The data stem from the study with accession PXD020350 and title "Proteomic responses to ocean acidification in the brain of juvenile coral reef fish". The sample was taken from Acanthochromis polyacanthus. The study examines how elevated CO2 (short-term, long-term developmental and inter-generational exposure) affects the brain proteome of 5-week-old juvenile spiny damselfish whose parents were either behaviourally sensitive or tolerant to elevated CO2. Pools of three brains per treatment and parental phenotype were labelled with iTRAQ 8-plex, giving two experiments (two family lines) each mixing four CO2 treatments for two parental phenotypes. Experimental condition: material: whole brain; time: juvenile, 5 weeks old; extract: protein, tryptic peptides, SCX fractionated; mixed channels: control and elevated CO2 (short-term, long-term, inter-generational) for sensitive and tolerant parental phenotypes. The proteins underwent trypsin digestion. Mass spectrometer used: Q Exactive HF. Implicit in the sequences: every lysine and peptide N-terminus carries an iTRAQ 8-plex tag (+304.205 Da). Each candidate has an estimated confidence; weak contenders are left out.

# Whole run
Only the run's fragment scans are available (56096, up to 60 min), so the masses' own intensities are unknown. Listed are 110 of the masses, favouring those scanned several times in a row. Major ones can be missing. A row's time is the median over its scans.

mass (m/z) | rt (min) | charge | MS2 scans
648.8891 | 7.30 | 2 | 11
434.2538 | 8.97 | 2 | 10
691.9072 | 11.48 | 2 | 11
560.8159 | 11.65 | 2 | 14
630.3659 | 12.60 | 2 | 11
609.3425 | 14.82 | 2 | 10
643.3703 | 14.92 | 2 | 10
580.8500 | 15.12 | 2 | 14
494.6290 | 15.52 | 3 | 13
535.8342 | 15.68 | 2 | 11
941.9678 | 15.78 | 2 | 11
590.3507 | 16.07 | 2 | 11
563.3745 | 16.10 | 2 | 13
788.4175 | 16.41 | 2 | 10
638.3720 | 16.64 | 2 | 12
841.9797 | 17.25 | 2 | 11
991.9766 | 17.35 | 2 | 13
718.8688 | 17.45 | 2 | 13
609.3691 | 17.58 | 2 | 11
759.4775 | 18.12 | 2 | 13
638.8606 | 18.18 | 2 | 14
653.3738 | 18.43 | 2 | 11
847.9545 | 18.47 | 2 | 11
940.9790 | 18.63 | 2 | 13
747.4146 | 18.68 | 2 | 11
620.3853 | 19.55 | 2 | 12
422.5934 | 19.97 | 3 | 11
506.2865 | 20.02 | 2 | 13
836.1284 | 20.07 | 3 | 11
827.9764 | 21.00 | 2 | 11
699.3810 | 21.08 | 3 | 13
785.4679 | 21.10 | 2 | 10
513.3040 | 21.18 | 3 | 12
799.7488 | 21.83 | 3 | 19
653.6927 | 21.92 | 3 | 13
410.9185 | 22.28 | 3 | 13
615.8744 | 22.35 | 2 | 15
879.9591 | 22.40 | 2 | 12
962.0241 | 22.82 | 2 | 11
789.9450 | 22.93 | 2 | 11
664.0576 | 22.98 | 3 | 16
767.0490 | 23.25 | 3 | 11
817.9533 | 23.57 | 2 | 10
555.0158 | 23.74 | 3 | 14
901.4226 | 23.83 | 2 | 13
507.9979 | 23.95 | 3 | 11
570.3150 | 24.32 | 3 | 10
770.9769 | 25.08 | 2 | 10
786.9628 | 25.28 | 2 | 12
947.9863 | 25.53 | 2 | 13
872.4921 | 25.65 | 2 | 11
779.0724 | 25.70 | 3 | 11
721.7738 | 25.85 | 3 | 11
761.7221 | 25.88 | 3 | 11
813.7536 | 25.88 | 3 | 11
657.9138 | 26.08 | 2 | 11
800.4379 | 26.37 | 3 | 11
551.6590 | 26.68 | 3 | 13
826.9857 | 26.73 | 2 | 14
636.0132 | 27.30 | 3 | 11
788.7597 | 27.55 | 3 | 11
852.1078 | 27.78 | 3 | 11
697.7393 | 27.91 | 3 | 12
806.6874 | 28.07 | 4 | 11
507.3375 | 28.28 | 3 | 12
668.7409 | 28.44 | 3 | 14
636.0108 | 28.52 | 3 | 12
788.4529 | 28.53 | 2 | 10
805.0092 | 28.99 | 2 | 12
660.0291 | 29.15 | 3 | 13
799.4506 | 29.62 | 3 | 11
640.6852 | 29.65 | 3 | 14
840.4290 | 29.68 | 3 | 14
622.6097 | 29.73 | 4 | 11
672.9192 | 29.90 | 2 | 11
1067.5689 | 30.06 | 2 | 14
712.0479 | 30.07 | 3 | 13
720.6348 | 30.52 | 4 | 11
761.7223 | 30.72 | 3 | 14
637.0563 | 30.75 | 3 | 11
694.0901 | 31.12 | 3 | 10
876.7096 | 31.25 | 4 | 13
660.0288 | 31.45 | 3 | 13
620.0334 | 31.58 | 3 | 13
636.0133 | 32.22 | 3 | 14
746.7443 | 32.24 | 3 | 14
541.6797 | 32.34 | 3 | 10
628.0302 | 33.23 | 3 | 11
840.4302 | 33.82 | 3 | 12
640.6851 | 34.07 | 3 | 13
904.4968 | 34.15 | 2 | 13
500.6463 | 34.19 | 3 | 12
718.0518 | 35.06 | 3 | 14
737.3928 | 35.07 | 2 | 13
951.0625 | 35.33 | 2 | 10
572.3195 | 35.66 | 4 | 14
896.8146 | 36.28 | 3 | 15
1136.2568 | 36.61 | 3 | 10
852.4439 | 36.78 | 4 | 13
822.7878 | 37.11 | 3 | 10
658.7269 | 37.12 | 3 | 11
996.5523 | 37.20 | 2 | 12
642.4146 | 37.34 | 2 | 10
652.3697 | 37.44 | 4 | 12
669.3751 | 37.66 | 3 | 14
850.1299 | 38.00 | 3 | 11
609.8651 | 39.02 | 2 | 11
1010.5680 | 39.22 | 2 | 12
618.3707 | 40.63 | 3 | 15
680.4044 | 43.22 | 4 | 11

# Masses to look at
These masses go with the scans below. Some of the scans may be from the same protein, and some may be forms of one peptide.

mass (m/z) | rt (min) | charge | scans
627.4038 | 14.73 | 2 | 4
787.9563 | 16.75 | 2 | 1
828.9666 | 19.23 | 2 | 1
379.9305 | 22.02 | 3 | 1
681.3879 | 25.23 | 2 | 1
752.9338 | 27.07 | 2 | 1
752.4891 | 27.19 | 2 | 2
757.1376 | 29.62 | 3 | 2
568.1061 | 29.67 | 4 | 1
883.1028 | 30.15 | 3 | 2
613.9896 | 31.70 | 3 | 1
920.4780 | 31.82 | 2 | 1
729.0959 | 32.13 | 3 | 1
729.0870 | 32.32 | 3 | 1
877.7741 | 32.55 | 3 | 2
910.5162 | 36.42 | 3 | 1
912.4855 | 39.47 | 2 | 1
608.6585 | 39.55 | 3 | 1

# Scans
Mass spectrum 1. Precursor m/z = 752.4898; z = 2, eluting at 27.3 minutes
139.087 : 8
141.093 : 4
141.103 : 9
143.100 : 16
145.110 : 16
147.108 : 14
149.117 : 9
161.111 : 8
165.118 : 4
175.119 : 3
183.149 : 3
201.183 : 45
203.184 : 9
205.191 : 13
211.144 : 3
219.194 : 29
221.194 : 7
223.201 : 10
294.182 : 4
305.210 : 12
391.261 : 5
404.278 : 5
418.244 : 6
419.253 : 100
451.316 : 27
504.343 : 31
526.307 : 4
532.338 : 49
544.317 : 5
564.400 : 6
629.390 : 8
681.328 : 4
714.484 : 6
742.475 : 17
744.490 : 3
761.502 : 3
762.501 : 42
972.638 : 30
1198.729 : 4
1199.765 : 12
Best candidate: NIPIPTLK
ID confidence: 99%
Labelled peaks: 451.316: y1 | 564.400: y2 | 762.501: y4 | 972.638: y6 | 419.253: b1 | 532.338: b2 | 629.390: b3 | 742.475: b4 | 744.490: y4-H2O | 391.261: a1 | 504.343: a2 | 714.484: a4 | 183.149: internal IP-CO | 211.144: internal IP | 305.210: cleaved tag

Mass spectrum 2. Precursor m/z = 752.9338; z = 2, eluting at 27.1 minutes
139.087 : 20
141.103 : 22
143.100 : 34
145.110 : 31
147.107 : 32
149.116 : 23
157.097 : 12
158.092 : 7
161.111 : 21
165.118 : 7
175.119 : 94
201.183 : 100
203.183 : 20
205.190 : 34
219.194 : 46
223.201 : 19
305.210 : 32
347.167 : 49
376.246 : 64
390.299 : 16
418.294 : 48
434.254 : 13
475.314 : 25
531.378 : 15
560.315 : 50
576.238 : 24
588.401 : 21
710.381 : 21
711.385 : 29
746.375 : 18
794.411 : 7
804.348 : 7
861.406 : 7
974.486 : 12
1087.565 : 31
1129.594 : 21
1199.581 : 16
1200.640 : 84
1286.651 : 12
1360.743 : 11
Best candidate: ILIDADSGLQR
ID confidence: 99%
Labelled peaks: 175.119: y1 | 560.315: y5 | 746.375: y7 | 861.406: y8 | 974.486: y9 | 1087.565: y10 | 418.294: b1 | 531.378: b2 | 158.092: y1-NH3 | 390.299: a1 | 305.210: cleaved tag

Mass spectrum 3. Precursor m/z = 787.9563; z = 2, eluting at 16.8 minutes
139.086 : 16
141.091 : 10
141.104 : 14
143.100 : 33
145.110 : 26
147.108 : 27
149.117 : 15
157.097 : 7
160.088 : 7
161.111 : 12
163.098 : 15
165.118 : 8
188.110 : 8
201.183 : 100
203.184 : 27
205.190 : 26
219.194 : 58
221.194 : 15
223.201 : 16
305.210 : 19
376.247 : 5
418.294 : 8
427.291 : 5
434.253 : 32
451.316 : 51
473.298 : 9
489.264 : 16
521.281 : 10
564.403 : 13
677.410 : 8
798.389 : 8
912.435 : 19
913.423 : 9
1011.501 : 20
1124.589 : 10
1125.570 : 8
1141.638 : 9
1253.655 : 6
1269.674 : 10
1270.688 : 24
Best candidate: ESYNNVIK
ID confidence: 99%
Labelled peaks: 451.316: y1 | 564.403: y2 | 1141.638: y7 | 434.253: b1 | 521.281: b2 | 798.389: b4 | 912.435: b5 | 1011.501: b6 | 1124.589: b7 | 305.210: cleaved tag

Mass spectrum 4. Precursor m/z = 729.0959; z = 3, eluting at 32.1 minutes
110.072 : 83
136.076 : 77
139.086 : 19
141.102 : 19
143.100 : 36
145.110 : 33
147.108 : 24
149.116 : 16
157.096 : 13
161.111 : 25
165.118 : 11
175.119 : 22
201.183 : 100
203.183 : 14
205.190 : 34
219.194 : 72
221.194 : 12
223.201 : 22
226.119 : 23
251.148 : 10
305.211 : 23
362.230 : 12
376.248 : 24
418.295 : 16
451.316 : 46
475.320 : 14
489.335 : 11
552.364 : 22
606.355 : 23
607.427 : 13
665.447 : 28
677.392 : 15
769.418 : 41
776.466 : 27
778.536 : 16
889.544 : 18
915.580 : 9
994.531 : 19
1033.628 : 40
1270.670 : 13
Best candidate: GLMYPQIYHILTK
ID confidence: 99%
Labelled peaks: 451.316: y1 | 552.364: y2 | 665.447: y3 | 778.536: y4 | 915.580: y5 | 362.230: b1 | 475.320: b2 | 606.355: b3 | 769.418: b4 | 994.531: b6 | 1270.670: b8 | 110.072: Imm-H | 136.076: Imm-Y | 305.211: cleaved tag

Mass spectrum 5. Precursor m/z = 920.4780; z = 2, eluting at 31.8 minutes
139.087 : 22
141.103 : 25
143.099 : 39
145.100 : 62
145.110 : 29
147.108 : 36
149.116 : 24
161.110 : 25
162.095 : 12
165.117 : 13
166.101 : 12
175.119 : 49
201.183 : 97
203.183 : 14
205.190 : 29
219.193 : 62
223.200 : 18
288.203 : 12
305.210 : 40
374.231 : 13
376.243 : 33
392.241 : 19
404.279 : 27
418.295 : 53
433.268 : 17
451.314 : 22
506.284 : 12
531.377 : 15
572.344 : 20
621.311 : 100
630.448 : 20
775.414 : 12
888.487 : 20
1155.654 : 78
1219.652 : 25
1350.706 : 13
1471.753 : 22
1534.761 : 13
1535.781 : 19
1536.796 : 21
Best candidate: SNDPIAVAFGEM(ox)LR
ID confidence: 90%
Labelled peaks: 175.119: y1 | 288.203: y2 | 392.241: b1 | 506.284: b2 | 621.311: b3 | 1219.652: b9 | 1534.761: b12-H2O | 305.210: cleaved tag

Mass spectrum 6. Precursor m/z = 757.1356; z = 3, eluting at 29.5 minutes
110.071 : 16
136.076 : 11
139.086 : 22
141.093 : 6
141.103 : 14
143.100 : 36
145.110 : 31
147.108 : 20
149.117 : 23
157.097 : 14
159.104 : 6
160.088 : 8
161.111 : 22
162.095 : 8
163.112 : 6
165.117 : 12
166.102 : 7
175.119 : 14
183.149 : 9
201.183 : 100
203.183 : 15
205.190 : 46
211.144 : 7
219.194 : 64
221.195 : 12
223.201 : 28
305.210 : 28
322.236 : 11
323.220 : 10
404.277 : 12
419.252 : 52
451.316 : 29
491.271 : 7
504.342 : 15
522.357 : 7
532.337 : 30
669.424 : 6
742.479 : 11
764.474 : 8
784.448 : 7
Relative to scan 1, the neutral mass is about 765.42 Da heavier. Recurring here: scan 1's b1, b2, b4 and y1.
Best candidate: NIPIPTLKDFAK
ID confidence: 99%
Labelled peaks: 451.316: y1 | 522.357: y2 | 669.424: y3 | 784.448: y4 | 764.474: y8²⁺ | 419.252: b1 | 532.337: b2 | 742.479: b4 | 504.342: a2 | 305.210: cleaved tag

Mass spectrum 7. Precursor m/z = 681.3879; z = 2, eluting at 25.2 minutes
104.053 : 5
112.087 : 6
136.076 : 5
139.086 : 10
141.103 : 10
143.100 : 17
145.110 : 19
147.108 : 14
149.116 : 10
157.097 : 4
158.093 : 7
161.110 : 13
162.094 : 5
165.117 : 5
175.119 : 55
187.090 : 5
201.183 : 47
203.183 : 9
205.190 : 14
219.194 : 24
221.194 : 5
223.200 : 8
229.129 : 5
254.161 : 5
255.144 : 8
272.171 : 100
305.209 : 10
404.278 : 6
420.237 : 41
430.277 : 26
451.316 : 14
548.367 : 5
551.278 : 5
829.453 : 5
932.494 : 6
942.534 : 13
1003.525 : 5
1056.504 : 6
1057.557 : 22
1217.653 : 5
Best candidate: DLGNLDAIAR
ID confidence: 99%
Labelled peaks: 175.119: y1 | 430.277: y4 | 829.453: y8 | 942.534: y9 | 420.237: b1 | 932.494: b6 | 1003.525: b7 | 158.093: y1-NH3 | 229.129: y2-NH3 | 112.087: Imm-R-NH3 | 305.209: cleaved tag

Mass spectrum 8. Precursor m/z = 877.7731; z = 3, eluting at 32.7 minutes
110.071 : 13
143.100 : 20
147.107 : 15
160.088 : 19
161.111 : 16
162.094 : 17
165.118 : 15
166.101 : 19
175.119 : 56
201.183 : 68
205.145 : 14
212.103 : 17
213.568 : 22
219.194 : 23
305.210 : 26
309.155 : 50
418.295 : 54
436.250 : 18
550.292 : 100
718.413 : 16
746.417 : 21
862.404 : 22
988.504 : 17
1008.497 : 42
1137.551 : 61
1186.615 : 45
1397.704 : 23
Best candidate: MNPVFDEPPNPTNVEETLQR
ID confidence: 90%
Labelled peaks: 175.119: y1 | 988.504: y8 | 1186.615: y10 | 1397.704: y12 | 436.250: b1 | 550.292: b2 | 746.417: b4 | 1008.497: b6 | 1137.551: b7 | 212.103: internal NP | 309.155: internal PPN | 305.210: cleaved tag

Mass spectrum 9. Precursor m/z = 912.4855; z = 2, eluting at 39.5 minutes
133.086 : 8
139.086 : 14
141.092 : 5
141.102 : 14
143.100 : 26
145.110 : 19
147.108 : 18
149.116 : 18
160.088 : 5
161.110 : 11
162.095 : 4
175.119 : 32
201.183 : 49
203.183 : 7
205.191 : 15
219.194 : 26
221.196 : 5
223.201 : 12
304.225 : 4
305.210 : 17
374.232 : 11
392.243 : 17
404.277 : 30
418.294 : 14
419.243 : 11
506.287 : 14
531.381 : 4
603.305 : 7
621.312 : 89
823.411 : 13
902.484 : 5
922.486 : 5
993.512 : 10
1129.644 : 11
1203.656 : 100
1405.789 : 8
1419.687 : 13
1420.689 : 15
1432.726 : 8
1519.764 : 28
Compared with scan 5, the neutral mass is about 15.98 Da lighter. The peaks in common include that scan's b1, b2, b3 and y1.
Best candidate: SNDPIAVAFGEMLR
ID confidence: 99%
Labelled peaks: 175.119: y1 | 419.243: y3 | 823.411: y7 | 922.486: y8 | 993.512: y9 | 1203.656: y11 | 1432.726: y13 | 392.243: b1 | 506.287: b2 | 621.312: b3 | 902.484: b6 | 603.305: b3-H2O | 305.210: cleaved tag

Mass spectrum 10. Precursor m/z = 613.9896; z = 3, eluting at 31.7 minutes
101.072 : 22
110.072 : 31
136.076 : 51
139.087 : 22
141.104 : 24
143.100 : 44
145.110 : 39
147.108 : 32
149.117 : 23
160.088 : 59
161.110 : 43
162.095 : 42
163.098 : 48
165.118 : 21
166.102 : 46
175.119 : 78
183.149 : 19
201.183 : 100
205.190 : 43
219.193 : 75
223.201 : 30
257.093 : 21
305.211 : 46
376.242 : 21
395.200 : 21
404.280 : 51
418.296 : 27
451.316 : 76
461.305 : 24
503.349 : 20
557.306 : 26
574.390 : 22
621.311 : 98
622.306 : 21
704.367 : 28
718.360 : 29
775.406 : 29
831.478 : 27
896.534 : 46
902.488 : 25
Compared with scan 9, this peptide measures about 15.99 Da heavier. Recurring here: that scan's b3, b6 and y1.
Best candidate: SNDPIAVAFGEM(ox)LR
ID confidence: 90%
Labelled peaks: 175.119: y1 | 621.311: b3 | 718.360: b4 | 902.488: b6 | 557.306: y5-CH4SO | 775.406: y7-CH4SO | 305.211: cleaved tag

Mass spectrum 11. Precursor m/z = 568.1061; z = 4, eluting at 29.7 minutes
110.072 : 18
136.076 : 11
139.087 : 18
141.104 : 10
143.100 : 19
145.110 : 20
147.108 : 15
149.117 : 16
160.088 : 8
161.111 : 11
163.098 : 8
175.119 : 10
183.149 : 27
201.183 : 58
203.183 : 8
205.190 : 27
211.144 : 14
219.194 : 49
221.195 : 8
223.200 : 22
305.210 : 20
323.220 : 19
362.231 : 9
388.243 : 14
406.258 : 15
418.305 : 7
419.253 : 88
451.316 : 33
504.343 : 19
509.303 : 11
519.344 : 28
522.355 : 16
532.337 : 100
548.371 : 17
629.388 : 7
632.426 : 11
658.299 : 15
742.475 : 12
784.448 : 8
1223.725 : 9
The same neutral mass as scan 6, at another charge and at about the same time. The peaks in common include scan 6's b1, b2, b4, y1, y2 and y4.
Best candidate: NIPIPTLKDFAK
ID confidence: 99%
Labelled peaks: 451.316: y1 | 522.355: y2 | 784.448: y4 | 406.258: y5³⁺ | 419.253: b1 | 532.337: b2 | 629.388: b3 | 742.475: b4 | 504.343: a2 | 305.210: cleaved tag

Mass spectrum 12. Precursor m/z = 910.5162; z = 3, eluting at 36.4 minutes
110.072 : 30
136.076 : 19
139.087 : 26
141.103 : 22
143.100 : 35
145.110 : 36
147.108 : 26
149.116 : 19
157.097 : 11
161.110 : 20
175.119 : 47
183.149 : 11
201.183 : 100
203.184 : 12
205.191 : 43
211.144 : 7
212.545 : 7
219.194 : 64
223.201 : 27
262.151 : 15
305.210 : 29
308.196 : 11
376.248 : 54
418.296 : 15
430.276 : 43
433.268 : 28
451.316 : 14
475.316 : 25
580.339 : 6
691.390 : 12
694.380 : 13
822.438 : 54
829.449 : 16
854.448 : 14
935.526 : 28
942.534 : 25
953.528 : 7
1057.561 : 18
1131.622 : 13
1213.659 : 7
Against scan 7, this peptide measures about 1367.77 Da heavier. Recurring here: that scan's y1, y4, y8 and y9.
Best candidate: AVSEYVSSIKDLGNLDAIAR
ID confidence: 99%
Labelled peaks: 175.119: y1 | 430.276: y4 | 829.449: y8 | 942.534: y9 | 1057.561: y10 | 376.248: b1 | 475.316: b2 | 691.390: b4 | 854.448: b5 | 953.528: b6 | 136.076: Imm-Y | 305.210: cleaved tag

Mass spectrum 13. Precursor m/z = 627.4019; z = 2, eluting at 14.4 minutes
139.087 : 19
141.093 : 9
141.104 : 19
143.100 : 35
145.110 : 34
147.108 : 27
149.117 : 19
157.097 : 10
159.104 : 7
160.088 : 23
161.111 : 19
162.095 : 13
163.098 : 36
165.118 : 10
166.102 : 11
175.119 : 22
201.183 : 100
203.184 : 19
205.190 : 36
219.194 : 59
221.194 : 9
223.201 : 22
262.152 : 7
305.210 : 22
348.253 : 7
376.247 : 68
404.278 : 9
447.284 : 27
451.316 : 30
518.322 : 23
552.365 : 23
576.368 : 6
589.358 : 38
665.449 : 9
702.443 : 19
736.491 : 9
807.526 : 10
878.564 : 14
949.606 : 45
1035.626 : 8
Best candidate: AAAAITK
ID confidence: 99%
Labelled peaks: 451.316: y1 | 552.365: y2 | 665.449: y3 | 736.491: y4 | 807.526: y5 | 878.564: y6 | 376.247: b1 | 447.284: b2 | 518.322: b3 | 589.358: b4 | 702.443: b5 | 348.253: a1 | 305.210: cleaved tag

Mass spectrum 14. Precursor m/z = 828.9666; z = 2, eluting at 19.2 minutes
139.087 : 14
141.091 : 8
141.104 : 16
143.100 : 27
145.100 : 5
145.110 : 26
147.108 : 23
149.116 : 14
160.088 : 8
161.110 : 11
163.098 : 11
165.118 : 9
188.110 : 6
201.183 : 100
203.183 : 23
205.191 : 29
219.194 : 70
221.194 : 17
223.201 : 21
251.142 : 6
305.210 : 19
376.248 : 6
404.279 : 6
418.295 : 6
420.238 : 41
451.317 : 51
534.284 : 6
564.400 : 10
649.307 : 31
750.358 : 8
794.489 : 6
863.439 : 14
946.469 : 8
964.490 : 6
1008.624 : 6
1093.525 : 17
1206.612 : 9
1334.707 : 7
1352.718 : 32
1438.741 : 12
Best candidate: DNDTLTEIK
ID confidence: 99%
Labelled peaks: 451.317: y1 | 564.400: y2 | 794.489: y4 | 1008.624: y6 | 420.238: b1 | 534.284: b2 | 649.307: b3 | 750.358: b4 | 863.439: b5 | 964.490: b6 | 1093.525: b7 | 1206.612: b8 | 946.469: b6-H2O | 305.210: cleaved tag

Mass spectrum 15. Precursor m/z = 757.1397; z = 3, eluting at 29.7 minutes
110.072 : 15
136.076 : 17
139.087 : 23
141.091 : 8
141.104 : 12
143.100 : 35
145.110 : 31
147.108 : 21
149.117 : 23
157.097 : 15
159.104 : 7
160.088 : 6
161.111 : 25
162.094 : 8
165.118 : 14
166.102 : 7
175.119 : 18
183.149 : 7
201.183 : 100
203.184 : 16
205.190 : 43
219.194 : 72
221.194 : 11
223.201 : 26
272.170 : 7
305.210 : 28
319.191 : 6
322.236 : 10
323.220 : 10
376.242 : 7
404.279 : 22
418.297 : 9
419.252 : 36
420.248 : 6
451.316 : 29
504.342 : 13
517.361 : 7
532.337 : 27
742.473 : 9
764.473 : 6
The same neutral mass as scan 11, at another charge and at about the same time. Shared peaks include scan 11's b1, b2, b4 and y1.
Best candidate: NIPIPTLKDFAK
ID confidence: 90%
Labelled peaks: 451.316: y1 | 764.473: y8²⁺ | 419.252: b1 | 532.337: b2 | 742.473: b4 | 504.342: a2 | 305.210: cleaved tag

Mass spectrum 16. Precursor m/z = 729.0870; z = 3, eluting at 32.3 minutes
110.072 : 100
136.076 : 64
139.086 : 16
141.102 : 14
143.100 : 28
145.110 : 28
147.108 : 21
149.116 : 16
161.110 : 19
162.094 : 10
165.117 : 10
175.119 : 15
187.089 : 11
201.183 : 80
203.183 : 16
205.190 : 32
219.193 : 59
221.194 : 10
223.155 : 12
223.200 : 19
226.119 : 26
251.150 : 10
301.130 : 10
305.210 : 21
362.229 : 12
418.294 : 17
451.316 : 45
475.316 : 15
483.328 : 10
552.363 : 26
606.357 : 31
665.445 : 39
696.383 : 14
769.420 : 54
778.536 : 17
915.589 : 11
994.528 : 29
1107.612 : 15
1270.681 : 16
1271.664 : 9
The same precursor as scan 4 and at about the same time. The peaks in common include scan 4's b4, b6, b8, y1, y2, y3, y4 and y5.
Best candidate: GLMYPQIYHILTK
ID confidence: 90%
Labelled peaks: 451.316: y1 | 552.363: y2 | 665.445: y3 | 778.536: y4 | 915.589: y5 | 362.229: b1 | 475.316: b2 | 606.357: b3 | 769.420: b4 | 994.528: b6 | 1107.612: b7 | 1270.681: b8 | 223.155: internal HI-CO | 226.119: internal PQ | 251.150: internal HI | 301.130: internal YH | 110.072: Imm-H | 136.076: Imm-Y | 305.210: cleaved tag

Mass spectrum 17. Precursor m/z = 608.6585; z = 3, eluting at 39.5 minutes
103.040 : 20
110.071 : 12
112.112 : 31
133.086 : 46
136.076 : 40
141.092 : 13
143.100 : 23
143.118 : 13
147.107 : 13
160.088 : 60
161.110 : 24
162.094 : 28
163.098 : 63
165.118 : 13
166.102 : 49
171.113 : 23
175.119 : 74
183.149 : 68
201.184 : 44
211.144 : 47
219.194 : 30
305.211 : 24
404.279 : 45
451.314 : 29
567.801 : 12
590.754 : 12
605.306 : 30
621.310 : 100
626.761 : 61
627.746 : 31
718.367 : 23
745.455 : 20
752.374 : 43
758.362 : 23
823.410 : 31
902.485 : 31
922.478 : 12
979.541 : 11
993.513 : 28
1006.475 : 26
The same neutral mass as scan 9, in a different charge state and at about the same time. The peaks in common include scan 9's b3, b6, y1, y7, y8 and y9.
Best candidate: SNDPIAVAFGEMLR
ID confidence: 99%
Labelled peaks: 175.119: y1 | 605.306: y5 | 752.374: y6 | 823.410: y7 | 922.478: y8 | 993.513: y9 | 621.310: b3 | 718.367: b4 | 902.485: b6 | 305.211: cleaved tag

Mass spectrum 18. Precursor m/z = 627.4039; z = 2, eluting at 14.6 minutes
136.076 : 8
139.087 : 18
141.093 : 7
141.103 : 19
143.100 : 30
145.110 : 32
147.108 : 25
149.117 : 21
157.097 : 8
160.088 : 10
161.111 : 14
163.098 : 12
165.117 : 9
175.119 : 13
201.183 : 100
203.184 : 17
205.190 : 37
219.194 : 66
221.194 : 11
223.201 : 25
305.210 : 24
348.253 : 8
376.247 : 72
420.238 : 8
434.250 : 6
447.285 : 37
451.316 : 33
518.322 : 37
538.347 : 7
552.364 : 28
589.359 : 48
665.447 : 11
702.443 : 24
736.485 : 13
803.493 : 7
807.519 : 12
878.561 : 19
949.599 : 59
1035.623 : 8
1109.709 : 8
Same precursor as scan 13 and at about the same time. Recurring here: that scan's b4, b5, y1, y2, y3, y4, y5 and y6.
Best candidate: AAAAITK
ID confidence: 99%
Labelled peaks: 451.316: y1 | 552.364: y2 | 665.447: y3 | 736.485: y4 | 807.519: y5 | 878.561: y6 | 376.247: b1 | 447.285: b2 | 518.322: b3 | 589.359: b4 | 702.443: b5 | 803.493: b6 | 348.253: a1 | 305.210: cleaved tag

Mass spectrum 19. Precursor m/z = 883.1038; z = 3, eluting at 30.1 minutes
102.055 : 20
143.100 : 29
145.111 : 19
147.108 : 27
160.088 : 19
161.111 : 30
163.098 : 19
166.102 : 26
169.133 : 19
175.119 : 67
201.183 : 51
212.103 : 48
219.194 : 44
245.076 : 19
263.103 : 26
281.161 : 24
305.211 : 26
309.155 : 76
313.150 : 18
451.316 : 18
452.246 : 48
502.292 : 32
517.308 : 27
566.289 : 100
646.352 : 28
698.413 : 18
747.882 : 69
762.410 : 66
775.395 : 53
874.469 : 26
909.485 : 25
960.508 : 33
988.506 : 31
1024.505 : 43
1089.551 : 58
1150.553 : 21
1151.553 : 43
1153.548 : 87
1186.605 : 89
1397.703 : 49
Compared with scan 8, this peptide measures about 15.99 Da heavier. Recurring here: scan 8's y1, y8, y10 and y12. Shifted by that mass: scan 8's b1 to 452.246, b2 to 566.289, b4 to 762.410, b6 to 1024.505, b7 to 1153.548.
Best candidate: M(ox)NPVFDEPPNPTNVEETLQR
ID confidence: 99%
Labelled peaks: 175.119: y1 | 517.308: y4 | 646.352: y5 | 775.395: y6 | 874.469: y7 | 988.506: y8 | 1089.551: y9 | 1186.605: y10 | 1397.703: y12 | 747.882: y13²⁺ | 452.246: b1 | 566.289: b2 | 762.410: b4 | 909.485: b5 | 1024.505: b6 | 1153.548: b7 | 502.292: b2-CH4SO | 698.413: b4-CH4SO | 960.508: b6-CH4SO | 212.103: internal NP | 245.076: internal DE | 263.103: internal FD | 309.155: internal PPN | 313.150: internal NPT | 102.055: Imm-E | 305.211: cleaved tag

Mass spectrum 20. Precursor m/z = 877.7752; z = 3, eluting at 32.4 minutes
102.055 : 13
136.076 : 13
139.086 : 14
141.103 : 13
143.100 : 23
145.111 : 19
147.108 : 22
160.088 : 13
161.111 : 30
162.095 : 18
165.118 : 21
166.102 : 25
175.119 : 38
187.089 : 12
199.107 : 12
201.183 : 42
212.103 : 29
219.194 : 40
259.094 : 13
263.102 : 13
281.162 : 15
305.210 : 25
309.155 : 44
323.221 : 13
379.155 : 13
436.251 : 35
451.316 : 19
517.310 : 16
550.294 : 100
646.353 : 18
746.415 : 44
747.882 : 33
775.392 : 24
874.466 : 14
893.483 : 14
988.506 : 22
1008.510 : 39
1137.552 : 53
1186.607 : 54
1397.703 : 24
The same precursor as scan 8 and at about the same time. Shared peaks include scan 8's b2, b4, b6, b7, y1, y8, y10 and y12.
Best candidate: MNPVFDEPPNPTNVEETLQR
ID confidence: 99%
Labelled peaks: 175.119: y1 | 517.310: y4 | 646.353: y5 | 775.392: y6 | 874.466: y7 | 988.506: y8 | 1186.607: y10 | 1397.703: y12 | 747.882: y13²⁺ | 436.251: b1 | 550.294: b2 | 746.415: b4 | 893.483: b5 | 1008.510: b6 | 1137.552: b7 | 199.107: internal PT | 212.103: internal NP | 259.094: internal EE | 263.102: internal FD | 309.155: internal PPN | 102.055: Imm-E | 305.210: cleaved tag

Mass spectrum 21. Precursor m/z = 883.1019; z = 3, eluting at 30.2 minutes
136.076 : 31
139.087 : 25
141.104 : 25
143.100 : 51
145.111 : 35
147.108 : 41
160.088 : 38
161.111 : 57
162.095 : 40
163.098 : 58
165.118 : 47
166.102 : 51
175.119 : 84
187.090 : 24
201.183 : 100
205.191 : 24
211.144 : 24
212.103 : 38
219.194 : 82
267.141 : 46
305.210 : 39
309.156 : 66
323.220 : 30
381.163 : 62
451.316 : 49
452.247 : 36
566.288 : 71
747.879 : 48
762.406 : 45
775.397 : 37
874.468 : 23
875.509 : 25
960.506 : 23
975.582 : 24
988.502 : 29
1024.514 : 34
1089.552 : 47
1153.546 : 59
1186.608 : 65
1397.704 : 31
Same precursor as scan 19 and at about the same time. The peaks in common include scan 19's y1, y6, y7, y8, y9, y10, y12 and y13²⁺.
Best candidate: M(ox)NPVFDEPPNPTNVEETLQR
ID confidence: 99%
Labelled peaks: 175.119: y1 | 775.397: y6 | 874.468: y7 | 988.502: y8 | 1089.552: y9 | 1186.608: y10 | 1397.704: y12 | 747.879: y13²⁺ | 452.247: b1 | 566.288: b2 | 762.406: b4 | 1024.514: b6 | 1153.546: b7 | 960.506: b6-CH4SO | 309.156: internal PPN | 305.210: cleaved tag

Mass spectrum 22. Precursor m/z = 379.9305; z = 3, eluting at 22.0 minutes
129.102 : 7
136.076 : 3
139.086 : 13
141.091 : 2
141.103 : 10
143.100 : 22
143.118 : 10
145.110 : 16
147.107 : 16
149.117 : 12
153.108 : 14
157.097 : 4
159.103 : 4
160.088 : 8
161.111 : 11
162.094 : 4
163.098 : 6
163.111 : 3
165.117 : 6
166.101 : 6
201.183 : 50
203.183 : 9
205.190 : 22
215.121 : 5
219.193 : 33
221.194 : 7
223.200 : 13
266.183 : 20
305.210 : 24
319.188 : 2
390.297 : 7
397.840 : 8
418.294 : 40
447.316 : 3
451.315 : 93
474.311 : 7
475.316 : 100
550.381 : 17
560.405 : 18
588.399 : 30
Best candidate: no confident match

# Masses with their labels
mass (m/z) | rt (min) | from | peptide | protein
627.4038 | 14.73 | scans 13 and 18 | AAAAITK | Tropomodulin 2 (A0A3Q1F9C6)
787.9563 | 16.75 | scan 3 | ESYNNVIK | Tropomodulin 2 (A0A3Q1F9C6)
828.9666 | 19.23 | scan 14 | DNDTLTEIK | Tropomodulin 2 (A0A3Q1F9C6)
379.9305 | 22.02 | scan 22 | unassigned | -
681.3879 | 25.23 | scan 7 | DLGNLDAIAR | Family with sequence similarity 120 member C (A0A3Q1F1Z2)
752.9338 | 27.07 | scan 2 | ILIDADSGLQR | Family with sequence similarity 120 member C (A0A3Q1F1Z2)
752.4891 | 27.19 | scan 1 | NIPIPTLK | Tropomodulin 2 (A0A3Q1F9C6)
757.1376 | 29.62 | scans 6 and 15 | NIPIPTLKDFAK | Tropomodulin 2 (A0A3Q1F9C6)
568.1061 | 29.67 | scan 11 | NIPIPTLKDFAK | Tropomodulin 2 (A0A3Q1F9C6)
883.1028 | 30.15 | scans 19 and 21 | M(ox)NPVFDEPPNPTNVEETLQR | Tropomodulin 2 (A0A3Q1F9C6)
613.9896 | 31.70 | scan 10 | SNDPIAVAFGEM(ox)LR | Tropomodulin 2 (A0A3Q1F9C6)
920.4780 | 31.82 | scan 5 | SNDPIAVAFGEM(ox)LR | Tropomodulin 2 (A0A3Q1F9C6)
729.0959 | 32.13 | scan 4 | GLMYPQIYHILTK | Family with sequence similarity 120 member C (A0A3Q1F1Z2)
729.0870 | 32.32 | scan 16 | GLMYPQIYHILTK | Family with sequence similarity 120 member C (A0A3Q1F1Z2)
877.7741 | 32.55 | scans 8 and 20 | MNPVFDEPPNPTNVEETLQR | Tropomodulin 2 (A0A3Q1F9C6)
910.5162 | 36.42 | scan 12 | AVSEYVSSIKDLGNLDAIAR | Family with sequence similarity 120 member C (A0A3Q1F1Z2)
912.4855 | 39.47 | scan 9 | SNDPIAVAFGEMLR | Tropomodulin 2 (A0A3Q1F9C6)
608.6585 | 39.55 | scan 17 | SNDPIAVAFGEMLR | Tropomodulin 2 (A0A3Q1F9C6)

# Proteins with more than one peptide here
- Scans 1, 3, 5, 6, 8, 9, 10, 11, 13, 14, 15, 17, 18, 19, 20 and 21: 7 peptides of Tropomodulin 2 (A0A3Q1F9C6). These scans cover residues 157-164, 168-187, 205-216, 234-247, 276-284 and 326-332 of its 346 residues.
- Scans 2, 4, 7, 12 and 16: 4 peptides of Family with sequence similarity 120 member C (A0A3Q1F1Z2). These scans cover residues 59-69, 299-318 and 546-558 of its 1039 residues.